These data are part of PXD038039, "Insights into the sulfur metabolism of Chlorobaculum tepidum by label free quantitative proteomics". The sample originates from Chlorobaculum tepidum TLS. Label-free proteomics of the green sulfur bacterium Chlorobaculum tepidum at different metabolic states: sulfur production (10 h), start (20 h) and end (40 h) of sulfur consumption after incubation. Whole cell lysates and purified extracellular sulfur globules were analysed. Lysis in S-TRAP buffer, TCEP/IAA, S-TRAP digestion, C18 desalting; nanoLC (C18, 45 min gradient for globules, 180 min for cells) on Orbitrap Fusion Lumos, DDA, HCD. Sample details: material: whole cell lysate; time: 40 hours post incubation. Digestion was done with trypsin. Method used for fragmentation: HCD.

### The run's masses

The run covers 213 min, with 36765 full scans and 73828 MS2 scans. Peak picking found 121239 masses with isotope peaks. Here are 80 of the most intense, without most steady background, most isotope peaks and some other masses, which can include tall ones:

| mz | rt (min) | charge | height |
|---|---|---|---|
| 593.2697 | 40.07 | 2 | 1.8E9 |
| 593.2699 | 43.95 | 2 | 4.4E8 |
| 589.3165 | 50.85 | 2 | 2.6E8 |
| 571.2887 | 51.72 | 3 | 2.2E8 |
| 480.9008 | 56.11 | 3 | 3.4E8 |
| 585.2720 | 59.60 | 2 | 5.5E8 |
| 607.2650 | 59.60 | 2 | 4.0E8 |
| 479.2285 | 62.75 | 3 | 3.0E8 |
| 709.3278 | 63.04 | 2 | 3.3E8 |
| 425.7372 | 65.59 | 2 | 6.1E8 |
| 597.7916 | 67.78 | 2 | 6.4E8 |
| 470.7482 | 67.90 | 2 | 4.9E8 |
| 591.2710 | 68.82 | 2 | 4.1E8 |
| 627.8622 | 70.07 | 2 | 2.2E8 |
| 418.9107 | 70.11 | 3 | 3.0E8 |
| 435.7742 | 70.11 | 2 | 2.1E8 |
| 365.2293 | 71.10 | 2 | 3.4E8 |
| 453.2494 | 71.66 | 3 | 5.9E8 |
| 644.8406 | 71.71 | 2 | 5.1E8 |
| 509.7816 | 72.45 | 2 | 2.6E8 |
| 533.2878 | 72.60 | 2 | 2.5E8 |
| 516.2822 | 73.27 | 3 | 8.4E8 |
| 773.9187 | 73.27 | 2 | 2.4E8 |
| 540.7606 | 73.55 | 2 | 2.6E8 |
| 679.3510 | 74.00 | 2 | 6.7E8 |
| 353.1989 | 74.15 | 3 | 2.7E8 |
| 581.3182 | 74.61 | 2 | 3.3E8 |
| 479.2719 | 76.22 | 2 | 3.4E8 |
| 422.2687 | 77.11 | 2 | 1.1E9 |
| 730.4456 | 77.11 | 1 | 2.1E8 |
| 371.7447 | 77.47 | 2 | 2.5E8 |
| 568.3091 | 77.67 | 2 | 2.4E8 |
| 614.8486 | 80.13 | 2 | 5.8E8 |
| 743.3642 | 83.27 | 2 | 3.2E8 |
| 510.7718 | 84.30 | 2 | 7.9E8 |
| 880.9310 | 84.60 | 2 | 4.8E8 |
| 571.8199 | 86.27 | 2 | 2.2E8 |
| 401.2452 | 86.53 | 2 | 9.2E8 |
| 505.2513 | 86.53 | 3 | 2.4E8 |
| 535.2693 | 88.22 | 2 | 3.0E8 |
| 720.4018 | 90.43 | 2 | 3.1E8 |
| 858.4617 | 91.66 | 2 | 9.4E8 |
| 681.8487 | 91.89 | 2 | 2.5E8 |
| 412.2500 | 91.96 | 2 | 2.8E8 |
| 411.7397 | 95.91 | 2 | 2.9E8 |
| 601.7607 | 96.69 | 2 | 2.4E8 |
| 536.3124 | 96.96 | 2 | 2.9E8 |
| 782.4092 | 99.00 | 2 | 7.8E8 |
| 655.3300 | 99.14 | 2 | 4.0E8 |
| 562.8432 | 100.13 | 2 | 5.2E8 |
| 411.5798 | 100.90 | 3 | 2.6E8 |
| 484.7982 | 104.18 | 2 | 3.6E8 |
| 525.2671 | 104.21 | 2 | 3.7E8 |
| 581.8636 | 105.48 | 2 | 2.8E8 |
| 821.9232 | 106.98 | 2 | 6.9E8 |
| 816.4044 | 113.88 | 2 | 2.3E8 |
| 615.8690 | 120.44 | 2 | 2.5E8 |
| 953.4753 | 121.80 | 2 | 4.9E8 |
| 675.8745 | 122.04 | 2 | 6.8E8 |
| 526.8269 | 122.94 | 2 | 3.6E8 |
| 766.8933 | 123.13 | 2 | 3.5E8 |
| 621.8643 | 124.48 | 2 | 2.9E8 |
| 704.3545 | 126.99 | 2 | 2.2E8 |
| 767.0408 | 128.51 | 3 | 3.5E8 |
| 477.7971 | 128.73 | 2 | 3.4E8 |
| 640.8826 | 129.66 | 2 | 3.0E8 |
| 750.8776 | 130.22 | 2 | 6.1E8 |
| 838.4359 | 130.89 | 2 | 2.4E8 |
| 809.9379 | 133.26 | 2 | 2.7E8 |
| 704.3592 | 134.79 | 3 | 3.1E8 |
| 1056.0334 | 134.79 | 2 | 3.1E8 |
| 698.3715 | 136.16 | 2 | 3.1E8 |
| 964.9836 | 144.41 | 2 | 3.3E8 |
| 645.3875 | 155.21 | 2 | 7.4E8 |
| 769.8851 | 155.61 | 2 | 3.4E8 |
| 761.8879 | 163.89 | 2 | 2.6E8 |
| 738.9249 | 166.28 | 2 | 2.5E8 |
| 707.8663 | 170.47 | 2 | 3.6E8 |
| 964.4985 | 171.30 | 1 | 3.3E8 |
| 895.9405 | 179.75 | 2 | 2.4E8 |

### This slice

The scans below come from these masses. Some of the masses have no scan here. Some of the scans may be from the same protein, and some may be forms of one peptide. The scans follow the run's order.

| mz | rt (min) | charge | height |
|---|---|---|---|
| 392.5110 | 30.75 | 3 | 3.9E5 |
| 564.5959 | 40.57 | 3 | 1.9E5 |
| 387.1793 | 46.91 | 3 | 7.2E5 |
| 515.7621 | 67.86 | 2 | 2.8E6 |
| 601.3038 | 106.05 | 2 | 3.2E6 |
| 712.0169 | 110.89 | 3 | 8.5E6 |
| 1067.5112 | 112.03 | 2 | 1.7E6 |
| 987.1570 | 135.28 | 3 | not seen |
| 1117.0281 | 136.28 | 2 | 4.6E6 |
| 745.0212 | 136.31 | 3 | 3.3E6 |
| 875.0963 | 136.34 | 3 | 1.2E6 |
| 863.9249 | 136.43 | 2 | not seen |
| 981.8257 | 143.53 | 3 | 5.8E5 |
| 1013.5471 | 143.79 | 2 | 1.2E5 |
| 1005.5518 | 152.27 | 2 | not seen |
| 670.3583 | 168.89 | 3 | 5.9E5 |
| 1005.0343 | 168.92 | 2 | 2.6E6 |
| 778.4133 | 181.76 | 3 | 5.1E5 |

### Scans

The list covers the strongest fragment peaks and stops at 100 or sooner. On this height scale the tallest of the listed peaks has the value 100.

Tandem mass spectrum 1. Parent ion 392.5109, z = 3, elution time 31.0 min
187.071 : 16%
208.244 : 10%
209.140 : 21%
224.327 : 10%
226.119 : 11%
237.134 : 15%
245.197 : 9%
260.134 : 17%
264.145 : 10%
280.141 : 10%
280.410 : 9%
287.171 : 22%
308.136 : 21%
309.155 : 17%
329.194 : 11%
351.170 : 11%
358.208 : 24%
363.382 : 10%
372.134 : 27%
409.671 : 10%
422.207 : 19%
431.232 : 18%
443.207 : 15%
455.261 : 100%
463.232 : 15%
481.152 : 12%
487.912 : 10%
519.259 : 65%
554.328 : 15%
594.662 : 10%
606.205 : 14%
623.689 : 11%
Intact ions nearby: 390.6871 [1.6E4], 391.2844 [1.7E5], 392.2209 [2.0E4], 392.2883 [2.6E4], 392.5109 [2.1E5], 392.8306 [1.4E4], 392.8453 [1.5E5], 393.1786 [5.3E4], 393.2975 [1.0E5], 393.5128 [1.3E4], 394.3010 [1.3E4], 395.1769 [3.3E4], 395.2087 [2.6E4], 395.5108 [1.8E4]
Fragment annotation: y_3 = 351.170, y_4 = 422.207, y_5 = 519.259, y_5^2 = 260.134, b_2 = 187.071, y_3-CH4SO = 287.171, y_4-CH4SO = 358.208, y_5-CH4SO = 455.261, y_6-CH4SO = 554.328, internal PAG = 226.119, internal SM(+15.99)H = 372.134
Rank 1: DASM(+15.99)HVPAGM(+15.99)K [strong]

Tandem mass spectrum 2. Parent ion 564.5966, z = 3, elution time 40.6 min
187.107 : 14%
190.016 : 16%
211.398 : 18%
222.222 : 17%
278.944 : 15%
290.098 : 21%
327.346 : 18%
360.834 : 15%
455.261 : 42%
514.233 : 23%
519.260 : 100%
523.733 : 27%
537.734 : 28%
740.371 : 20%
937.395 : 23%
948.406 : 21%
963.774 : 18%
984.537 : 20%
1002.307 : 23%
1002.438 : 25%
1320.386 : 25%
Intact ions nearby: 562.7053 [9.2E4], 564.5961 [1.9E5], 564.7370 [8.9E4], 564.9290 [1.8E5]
Fragment annotation: y_5 = 519.260, b_3 = 290.098, b_9 = 937.395, b_10^2 = 537.734, y_5-CH4SO = 455.261
Rank 1: SSDVKDASM(+15.99)HVPAGM(+15.99)K [strong]

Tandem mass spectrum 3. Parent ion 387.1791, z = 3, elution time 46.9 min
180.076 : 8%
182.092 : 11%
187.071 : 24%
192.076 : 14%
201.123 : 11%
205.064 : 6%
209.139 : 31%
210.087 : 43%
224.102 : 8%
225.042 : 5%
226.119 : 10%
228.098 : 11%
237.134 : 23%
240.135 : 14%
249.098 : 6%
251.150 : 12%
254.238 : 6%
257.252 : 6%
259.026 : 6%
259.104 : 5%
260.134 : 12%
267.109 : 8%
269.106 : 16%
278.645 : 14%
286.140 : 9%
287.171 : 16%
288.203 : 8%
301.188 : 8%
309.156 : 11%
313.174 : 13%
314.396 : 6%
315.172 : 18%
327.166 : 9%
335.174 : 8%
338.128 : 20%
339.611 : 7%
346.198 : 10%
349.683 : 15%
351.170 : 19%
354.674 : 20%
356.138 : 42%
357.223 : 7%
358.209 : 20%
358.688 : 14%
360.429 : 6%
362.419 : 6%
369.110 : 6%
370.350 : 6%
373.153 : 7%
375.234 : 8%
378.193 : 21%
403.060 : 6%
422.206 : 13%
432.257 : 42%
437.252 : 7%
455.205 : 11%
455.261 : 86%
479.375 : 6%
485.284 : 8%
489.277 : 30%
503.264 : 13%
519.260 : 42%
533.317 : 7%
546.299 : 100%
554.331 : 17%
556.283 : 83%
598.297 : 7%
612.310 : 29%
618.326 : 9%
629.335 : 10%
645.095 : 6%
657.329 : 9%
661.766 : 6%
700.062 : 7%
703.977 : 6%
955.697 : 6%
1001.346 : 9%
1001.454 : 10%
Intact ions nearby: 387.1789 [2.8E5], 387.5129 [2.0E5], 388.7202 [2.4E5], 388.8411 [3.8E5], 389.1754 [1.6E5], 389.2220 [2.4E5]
Relative to scan 1, the neutral mass is about 16.00 Da lighter. Shared peaks include scan 1's b_2, y_3, y_4, y_5 and y_5^2.
Fragment annotation: y_3 = 351.170, y_4 = 422.206, y_5 = 519.260, y_5^2 = 260.134, y_6 = 618.326, y_7^2 = 378.193, b_2 = 187.071, y_3-CH4SO = 287.171, y_4-CH4SO = 358.209, y_5-CH4SO = 455.261, y_6-CH4SO = 554.331, y_7-CH4SO^2 = 346.198
Rank 1: DASMHVPAGM(+15.99)K [strong]

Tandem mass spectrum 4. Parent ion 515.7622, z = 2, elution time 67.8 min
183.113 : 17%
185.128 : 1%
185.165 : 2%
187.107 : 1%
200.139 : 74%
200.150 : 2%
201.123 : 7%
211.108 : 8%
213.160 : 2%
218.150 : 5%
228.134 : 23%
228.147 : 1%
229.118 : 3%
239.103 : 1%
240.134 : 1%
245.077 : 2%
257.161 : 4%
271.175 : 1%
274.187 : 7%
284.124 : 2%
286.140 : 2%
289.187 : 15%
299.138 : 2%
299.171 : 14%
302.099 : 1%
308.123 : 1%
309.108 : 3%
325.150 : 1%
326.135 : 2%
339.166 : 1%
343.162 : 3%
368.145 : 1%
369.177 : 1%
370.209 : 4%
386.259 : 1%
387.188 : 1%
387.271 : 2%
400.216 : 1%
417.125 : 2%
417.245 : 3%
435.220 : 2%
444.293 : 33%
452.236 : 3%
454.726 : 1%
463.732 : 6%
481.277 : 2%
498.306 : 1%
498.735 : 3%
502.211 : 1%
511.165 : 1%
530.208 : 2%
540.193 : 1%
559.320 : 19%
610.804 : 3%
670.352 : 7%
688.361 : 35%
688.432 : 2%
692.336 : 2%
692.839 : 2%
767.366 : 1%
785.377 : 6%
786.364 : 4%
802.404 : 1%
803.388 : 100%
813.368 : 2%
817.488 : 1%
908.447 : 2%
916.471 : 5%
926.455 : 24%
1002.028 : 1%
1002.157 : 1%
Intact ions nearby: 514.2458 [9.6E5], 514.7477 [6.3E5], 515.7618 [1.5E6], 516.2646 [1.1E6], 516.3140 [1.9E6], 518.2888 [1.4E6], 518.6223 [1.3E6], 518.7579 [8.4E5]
Fragment annotation: y_2 = 274.187, y_3 = 387.271, y_4 = 444.293, y_5 = 559.320, y_6 = 688.361, y_7 = 803.388, y_8 = 916.471, b_2 = 228.134, b_3 = 343.162, y_2-NH3 = 257.161, y_6-H2O = 670.352, y_7-H2O = 785.377, y_7-NH3 = 786.364, b_2-NH3 = 211.108, b_3-H2O = 325.150, b_3-NH3 = 326.135, a_2 = 200.139, internal IV-CO = 185.165, internal LD-CO = 201.123, internal IV = 213.160, internal LD = 229.118, internal DE = 245.077, internal N(+0.98)GI = 286.140, internal EN(+0.98)G = 302.099, internal DEN(+0.98)G = 417.125
Rank 1: NLDEN(+0.98)GIVR [very strong]

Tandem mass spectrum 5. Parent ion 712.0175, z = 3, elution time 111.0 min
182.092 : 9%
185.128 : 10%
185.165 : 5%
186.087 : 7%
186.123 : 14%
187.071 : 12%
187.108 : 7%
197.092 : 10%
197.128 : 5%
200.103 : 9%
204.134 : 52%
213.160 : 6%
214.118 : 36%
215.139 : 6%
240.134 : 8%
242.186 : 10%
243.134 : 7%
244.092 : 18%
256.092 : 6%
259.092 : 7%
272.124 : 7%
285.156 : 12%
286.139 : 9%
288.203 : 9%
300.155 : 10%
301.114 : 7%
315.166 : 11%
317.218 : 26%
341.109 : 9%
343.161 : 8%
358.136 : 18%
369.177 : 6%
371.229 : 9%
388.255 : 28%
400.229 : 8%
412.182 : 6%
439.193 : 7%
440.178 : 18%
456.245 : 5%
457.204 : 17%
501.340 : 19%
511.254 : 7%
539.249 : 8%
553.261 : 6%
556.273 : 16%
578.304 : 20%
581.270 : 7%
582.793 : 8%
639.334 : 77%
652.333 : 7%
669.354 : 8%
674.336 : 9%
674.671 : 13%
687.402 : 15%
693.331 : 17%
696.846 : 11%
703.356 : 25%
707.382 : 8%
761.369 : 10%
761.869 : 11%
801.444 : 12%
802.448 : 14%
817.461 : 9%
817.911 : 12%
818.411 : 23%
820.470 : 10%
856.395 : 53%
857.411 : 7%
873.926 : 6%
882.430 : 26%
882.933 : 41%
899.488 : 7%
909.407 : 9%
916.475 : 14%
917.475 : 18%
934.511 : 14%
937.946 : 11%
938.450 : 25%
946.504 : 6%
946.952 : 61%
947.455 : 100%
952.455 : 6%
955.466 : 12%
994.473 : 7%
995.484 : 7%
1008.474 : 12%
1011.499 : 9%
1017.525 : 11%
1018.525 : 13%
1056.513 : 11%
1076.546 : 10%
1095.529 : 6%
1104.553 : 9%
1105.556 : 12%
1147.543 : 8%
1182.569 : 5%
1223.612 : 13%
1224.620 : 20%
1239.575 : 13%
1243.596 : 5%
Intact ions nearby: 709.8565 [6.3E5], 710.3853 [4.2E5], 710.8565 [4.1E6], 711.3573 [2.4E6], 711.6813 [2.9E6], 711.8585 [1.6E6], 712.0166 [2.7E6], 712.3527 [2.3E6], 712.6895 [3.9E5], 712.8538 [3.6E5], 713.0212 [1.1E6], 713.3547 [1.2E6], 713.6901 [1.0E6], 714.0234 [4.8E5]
Fragment annotation: y_2 = 204.134, y_3 = 317.218, y_4 = 388.255, y_5 = 501.340, y_7 = 687.402, y_8 = 801.444, y_9 = 916.475, y_10 = 1017.525, y_11 = 1104.553, b_2 = 214.118, b_3 = 285.156, b_5 = 457.204, b_6 = 556.273, b_7 = 669.354, y_2-NH3 = 187.108, y_4-NH3 = 371.229, y_21-H2O^2 = 1008.474, b_2-NH3 = 197.092, b_5-H2O = 439.193, b_5-NH3 = 440.178, b_6-NH3 = 539.249, b_7-NH3 = 652.333, a_2 = 186.123, internal AGD = 244.092, internal GDV = 272.124, internal LAD = 300.155, internal NGE = 301.114, internal AGDV = 343.161, internal NAGD = 358.136, y_8 iso1 = 802.448, y_9 iso1 = 917.475, y_10 iso1 = 1018.525, y_11 iso1 = 1105.556
Rank 1: VNAGDVLADSSSTDNGELALGK selected as M+1 [very strong]

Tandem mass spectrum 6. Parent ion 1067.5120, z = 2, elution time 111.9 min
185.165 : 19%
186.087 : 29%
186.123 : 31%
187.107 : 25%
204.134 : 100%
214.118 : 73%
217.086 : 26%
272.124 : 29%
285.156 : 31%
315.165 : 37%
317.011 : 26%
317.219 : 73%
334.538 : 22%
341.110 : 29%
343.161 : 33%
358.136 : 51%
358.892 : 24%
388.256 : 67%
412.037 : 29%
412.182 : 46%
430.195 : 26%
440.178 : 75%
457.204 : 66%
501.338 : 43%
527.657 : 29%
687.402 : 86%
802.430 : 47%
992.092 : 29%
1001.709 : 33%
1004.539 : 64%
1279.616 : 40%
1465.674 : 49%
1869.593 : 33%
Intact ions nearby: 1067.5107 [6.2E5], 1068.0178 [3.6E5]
Fragment annotation: y_2 = 204.134, y_3 = 317.219, y_4 = 388.256, y_5 = 501.338, y_7 = 687.402, y_8 = 802.430, y_13 = 1279.616, y_15 = 1465.674, b_2 = 214.118, b_3 = 285.156, b_5 = 457.204, y_2-NH3 = 187.107, b_5-NH3 = 440.178, a_2 = 186.123, internal NA = 186.087, internal GDV = 272.124, internal AGDV = 343.161, internal NAGD = 358.136
Rank 1: VNAGDVLADSSSTDN(+0.98)GELALGK [very strong]

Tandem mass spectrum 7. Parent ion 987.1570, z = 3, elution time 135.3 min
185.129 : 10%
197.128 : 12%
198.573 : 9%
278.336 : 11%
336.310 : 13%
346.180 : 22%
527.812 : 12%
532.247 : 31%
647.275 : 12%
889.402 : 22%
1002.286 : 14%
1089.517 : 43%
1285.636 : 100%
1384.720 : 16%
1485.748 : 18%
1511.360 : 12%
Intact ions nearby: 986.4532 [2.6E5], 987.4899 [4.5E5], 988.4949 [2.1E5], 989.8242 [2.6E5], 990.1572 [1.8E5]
Fragment annotation: y_4 = 532.247, y_5 = 647.275, y_7 = 889.402, y_9 = 1089.517, y_11 = 1285.636, y_13 = 1485.748, b_3 = 346.180, internal VP = 197.128
Rank 1: VVM(+15.99)LSAEDEENKITVPVSIELDENNR [strong]

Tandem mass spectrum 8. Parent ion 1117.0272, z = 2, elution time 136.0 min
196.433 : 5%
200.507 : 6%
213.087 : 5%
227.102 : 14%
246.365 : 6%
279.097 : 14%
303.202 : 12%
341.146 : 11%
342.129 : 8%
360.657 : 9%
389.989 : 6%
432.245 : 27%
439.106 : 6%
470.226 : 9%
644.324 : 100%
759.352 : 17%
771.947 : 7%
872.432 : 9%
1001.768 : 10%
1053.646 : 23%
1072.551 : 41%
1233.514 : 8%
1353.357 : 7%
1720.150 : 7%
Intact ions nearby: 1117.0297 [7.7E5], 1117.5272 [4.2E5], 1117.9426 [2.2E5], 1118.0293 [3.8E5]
Fragment annotation: y_3 = 303.202, y_4 = 432.245, y_6 = 644.324, y_7 = 759.352, y_8 = 872.432, y_10 = 1072.551, b_2 = 279.097, internal DP = 213.087, internal PE = 227.102, internal PEN = 341.146, internal DPE = 342.129
Rank 1: YDLDPENNTVSLLDPDEGVK [strong]

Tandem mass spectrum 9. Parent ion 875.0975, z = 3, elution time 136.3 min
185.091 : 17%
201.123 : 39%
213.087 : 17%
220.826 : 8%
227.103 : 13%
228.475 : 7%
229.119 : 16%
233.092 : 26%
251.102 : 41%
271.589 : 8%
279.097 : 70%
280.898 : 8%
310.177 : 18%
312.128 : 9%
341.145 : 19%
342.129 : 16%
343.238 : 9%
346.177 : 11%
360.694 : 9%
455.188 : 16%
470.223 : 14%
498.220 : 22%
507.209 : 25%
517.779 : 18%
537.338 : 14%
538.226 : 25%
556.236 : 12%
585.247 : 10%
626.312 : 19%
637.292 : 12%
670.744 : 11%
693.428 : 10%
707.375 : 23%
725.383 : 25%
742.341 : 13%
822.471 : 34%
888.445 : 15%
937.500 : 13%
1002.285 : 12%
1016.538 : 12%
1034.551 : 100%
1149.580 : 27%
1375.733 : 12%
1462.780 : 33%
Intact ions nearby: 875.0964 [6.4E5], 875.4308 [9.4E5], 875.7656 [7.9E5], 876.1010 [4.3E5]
Against scan 8, the neutral mass is about 390.23 Da heavier. Shared peaks include that scan's b_2. Shifted by that mass: scan 8's y_3 to 693.428 (y_6 here), y_4 to 822.471 (y_7 here), y_6 to 1034.551 (y_9 here), y_7 to 1149.580 (y_10 here), y_10 to 1462.780 (y_13 here).
Fragment annotation: y_2 = 310.177, y_4 = 537.338, y_6 = 693.428, y_7 = 822.471, y_8 = 937.500, y_9 = 1034.551, y_9^2 = 517.779, y_10 = 1149.580, y_12 = 1375.733, y_13 = 1462.780, b_2 = 279.097, b_4 = 507.209, y_9-H2O = 1016.538, a_2 = 251.102, internal DP-CO = 185.091, internal TV = 201.123, internal DP = 213.087, internal PE = 227.103, internal DL = 229.119, internal PEN = 341.145, internal DPE = 342.129, internal PENN = 455.188, internal PDEGV = 498.220, internal PENNT = 556.236, internal PDEGVK = 626.312
Rank 1: YDLDPENNTVSLLDPDEGVKVYK [very strong]

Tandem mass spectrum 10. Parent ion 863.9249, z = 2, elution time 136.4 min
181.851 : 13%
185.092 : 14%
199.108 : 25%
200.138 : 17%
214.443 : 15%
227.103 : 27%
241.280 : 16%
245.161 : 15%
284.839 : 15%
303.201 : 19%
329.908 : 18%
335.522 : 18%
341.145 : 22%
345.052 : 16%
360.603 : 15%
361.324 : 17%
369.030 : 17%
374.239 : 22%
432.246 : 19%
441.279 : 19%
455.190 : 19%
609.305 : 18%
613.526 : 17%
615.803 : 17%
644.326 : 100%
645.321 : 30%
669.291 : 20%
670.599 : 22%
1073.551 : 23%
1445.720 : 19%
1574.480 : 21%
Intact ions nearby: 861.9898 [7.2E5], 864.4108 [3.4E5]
Compared with scan 8, this peptide measures about 506.20 Da lighter. Recurring here: scan 8's y_3, y_4 and y_6.
Fragment annotation: y_3 = 303.201, y_4 = 432.246, y_6 = 644.326, b_2 = 227.103, b_3 = 341.145, b_4 = 455.190, a_2 = 199.108
Rank 1: PENNTVSLLDPDEGVK [strong]

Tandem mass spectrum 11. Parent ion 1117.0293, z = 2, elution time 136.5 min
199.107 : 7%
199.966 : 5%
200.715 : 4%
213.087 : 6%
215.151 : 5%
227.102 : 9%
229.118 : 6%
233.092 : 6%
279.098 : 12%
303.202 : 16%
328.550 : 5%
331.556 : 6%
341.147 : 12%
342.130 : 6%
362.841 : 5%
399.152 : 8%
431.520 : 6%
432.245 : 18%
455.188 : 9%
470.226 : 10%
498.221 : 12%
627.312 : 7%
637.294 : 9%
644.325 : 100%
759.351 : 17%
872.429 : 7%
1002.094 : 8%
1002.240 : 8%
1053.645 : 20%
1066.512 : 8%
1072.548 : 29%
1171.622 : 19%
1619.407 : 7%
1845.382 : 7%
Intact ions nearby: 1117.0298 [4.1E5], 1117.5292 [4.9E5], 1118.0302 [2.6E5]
Same precursor as scan 8. Shared peaks include scan 8's b_2, y_3, y_4, y_6, y_7, y_8 and y_10.
Fragment annotation: y_3 = 303.202, y_4 = 432.245, y_6 = 644.325, y_7 = 759.351, y_8 = 872.429, y_10 = 1072.548, y_11 = 1171.622, b_2 = 279.098, internal PE-CO = 199.107, internal DP = 213.087, internal PE = 227.102, internal DL = 229.118, internal PEN = 341.147, internal DPE = 342.130, internal PDEG = 399.152, internal PENN = 455.188, internal PDEGV = 498.221
Rank 1: YDLDPENNTVSLLDPDEGVK [strong]

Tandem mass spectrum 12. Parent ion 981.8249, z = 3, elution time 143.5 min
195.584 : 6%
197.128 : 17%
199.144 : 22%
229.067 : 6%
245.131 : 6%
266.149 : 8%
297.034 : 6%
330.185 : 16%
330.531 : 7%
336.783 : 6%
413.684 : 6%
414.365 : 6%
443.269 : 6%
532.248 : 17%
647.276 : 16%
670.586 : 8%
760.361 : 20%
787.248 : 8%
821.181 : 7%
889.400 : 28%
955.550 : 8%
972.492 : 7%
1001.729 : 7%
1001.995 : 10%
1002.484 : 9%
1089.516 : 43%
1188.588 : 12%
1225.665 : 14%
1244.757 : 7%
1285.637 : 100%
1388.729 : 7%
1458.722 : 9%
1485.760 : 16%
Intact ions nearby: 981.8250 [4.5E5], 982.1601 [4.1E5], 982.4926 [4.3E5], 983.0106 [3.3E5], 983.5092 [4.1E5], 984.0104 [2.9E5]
Against scan 7, this peptide measures about 16.00 Da lighter. Recurring here: that scan's y_4, y_5, y_7, y_9, y_11 and y_13. Shifted by that mass: scan 7's b_3 to 330.185.
Fragment annotation: y_4 = 532.248, y_5 = 647.276, y_6 = 760.361, y_7 = 889.400, y_8 = 1002.484, y_9 = 1089.516, y_10 = 1188.588, y_11 = 1285.637, y_13 = 1485.760, b_2 = 199.144, b_3 = 330.185, b_4 = 443.269, b_13 = 1458.722, internal VP = 197.128, internal ML = 245.131
Rank 1: VVMLSAEDEENKITVPVSIELDENNR [strong]

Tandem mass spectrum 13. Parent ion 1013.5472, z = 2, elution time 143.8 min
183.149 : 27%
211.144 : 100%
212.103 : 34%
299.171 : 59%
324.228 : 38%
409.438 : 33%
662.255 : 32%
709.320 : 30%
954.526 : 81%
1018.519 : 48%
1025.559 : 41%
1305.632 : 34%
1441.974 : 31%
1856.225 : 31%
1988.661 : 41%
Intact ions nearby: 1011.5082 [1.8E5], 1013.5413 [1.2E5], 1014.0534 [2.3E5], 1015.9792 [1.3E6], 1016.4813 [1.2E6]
Fragment annotation: y_7 = 709.320, y_10 = 1018.519, y_13 = 1305.632, b_3 = 299.171, y_10-CH4SO = 954.526, y_11-CH4SO = 1025.559, internal PLL = 324.228
Rank 1: QAVPLLVSEAPIVGTGM(+15.99)EAK [weak]

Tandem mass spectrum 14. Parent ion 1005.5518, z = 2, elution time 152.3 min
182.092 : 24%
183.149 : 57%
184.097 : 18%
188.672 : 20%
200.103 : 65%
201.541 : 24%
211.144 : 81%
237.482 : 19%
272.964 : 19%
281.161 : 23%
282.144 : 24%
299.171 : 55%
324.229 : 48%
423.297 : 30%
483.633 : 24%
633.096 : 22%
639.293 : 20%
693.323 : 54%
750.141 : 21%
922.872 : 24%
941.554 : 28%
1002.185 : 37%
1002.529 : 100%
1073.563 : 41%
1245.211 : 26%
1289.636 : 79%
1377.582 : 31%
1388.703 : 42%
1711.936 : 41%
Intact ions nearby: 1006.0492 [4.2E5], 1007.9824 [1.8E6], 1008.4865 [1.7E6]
Fragment annotation: y_7 = 693.323, y_10 = 1002.529, y_11 = 1073.563, y_13 = 1289.636, y_14 = 1388.703, y_17 = 1711.936, b_2 = 200.103, b_3 = 299.171, b_2-H2O = 182.092, b_3-H2O = 281.161, b_3-NH3 = 282.144, internal PL-CO = 183.149, internal PL = 211.144, internal PLL = 324.229, internal VPLL = 423.297
Rank 1: QAVPLLVSEAPIVGTGMEAK [strong]

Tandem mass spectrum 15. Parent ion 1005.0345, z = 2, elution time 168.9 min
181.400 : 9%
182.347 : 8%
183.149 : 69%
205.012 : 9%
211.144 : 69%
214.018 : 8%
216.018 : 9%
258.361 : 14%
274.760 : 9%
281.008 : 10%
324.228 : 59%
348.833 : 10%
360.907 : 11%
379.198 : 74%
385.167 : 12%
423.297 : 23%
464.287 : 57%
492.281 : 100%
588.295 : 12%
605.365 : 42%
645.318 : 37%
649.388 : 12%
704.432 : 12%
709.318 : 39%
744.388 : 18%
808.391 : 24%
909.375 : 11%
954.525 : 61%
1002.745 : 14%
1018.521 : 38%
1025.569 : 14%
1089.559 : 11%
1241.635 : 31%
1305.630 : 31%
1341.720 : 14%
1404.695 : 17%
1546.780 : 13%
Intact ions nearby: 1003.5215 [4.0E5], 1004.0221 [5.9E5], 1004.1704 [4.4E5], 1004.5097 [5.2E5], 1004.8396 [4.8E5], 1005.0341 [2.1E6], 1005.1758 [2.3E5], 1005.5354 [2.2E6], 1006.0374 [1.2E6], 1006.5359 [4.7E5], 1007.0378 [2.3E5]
Fragment annotation: y_7 = 709.318, y_8 = 808.391, y_10 = 1018.521, y_11 = 1089.559, y_13 = 1305.630, y_14 = 1404.695, b_4 = 379.198, b_5 = 492.281, b_6 = 605.365, b_7 = 704.432, y_6-CH4SO = 588.295, y_7-CH4SO = 645.318, y_8-CH4SO = 744.388, y_10-CH4SO = 954.525, y_13-CH4SO = 1241.635, a_5 = 464.287, internal PLL = 324.228, internal VPLL = 423.297
Rank 1: (-17.03)-QAVPLLVSEAPIVGTGM(+15.99)EAK [strong]

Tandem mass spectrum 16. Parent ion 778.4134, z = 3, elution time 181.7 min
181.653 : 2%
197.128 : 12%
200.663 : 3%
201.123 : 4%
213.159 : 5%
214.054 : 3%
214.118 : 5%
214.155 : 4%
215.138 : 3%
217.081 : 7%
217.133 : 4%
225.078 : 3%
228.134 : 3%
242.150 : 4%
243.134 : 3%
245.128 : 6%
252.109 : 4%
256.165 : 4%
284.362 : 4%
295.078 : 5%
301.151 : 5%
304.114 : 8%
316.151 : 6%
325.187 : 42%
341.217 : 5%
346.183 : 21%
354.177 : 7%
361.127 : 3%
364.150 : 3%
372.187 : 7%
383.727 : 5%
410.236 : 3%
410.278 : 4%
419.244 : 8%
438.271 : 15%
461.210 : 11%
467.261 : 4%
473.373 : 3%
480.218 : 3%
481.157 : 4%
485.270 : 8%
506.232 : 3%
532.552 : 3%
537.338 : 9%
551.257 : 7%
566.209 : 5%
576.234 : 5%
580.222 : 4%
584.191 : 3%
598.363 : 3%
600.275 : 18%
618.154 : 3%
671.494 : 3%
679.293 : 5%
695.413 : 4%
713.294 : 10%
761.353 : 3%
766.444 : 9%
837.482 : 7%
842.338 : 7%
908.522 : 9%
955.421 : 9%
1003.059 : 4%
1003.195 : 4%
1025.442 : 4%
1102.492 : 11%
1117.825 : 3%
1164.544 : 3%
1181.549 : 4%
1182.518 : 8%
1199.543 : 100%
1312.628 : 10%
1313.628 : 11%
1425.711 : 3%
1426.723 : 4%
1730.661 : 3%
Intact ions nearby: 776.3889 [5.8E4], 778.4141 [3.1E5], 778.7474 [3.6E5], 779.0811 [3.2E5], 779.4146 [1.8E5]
Fragment annotation: y_3 = 346.183, y_4 = 461.210, y_5 = 576.234, y_6 = 713.294, y_7 = 842.338, y_8 = 955.421, y_9 = 1102.492, y_10 = 1199.543, y_10^2 = 600.275, y_11 = 1312.628, y_12 = 1425.711, b_2 = 197.128, b_3 = 325.187, b_4 = 438.271, b_5 = 537.338, b_7 = 695.413, b_8 = 766.444, b_9 = 837.482, b_10 = 908.522, y_10-NH3 = 1182.518, a_4 = 410.278, internal IV = 213.159, internal AAA = 214.118, internal QI-CO = 214.155, internal LE-CO = 215.138, internal PF-CO = 217.133, internal VQ = 228.134, internal QI = 242.150, internal LE = 243.134, internal PF = 245.128, internal AAL = 256.165, internal SAAA = 301.151, internal VQI = 341.217, y_11 iso1 = 1313.628, y_12 iso1 = 1426.723
Rank 1: PVQIVSAAAALIPFLEHDDGNR [very strong]

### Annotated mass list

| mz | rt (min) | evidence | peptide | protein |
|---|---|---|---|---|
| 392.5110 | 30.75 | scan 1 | DASM(+15.99)HVPAGM(+15.99)K | rpoB |
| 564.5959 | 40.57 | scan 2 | SSDVKDASM(+15.99)HVPAGM(+15.99)K | rpoB |
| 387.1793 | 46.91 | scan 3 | DASMHVPAGM(+15.99)K | rpoB |
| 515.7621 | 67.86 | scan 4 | NLDEN(+0.98)GIVR | rpoB |
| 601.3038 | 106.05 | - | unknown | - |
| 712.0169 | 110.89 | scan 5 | VNAGDVLADSSSTDNGELALGK selected as M+1 | rpoB |
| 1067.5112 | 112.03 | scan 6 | VNAGDVLADSSSTDN(+0.98)GELALGK | rpoB |
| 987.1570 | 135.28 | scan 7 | VVM(+15.99)LSAEDEENKITVPVSIELDENNR | rpoB |
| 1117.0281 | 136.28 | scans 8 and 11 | YDLDPENNTVSLLDPDEGVK | rpoB |
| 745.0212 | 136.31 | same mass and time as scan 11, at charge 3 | YDLDPENNTVSLLDPDEGVK | rpoB |
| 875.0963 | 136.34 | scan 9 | YDLDPENNTVSLLDPDEGVKVYK | rpoB |
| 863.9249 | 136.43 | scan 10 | PENNTVSLLDPDEGVK | rpoB |
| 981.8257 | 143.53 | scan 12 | VVMLSAEDEENKITVPVSIELDENNR | rpoB |
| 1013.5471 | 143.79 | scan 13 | QAVPLLVSEAPIVGTGM(+15.99)EAK (uncertain) | rpoB, if the peptide is right |
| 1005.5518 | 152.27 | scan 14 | QAVPLLVSEAPIVGTGMEAK | rpoB |
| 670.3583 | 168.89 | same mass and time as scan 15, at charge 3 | (-17.03)-QAVPLLVSEAPIVGTGM(+15.99)EAK | rpoB |
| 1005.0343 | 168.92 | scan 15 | (-17.03)-QAVPLLVSEAPIVGTGM(+15.99)EAK | rpoB |
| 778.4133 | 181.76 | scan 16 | PVQIVSAAAALIPFLEHDDGNR | rpoB |

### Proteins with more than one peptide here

- Scans 1, 2, 3, 4, 5, 6, 7, 8, 9, 10, 11, 12, 14, 15 and 16: 10 peptides of DNA-directed RNA polymerase subunit beta (rpoB, Q8KG15). These scans cover residues 591-616, 645-666, 676-695, 724-746, 771-792, 858-866 and 904-919 of its 1303 residues. Scan 13 may belong here too.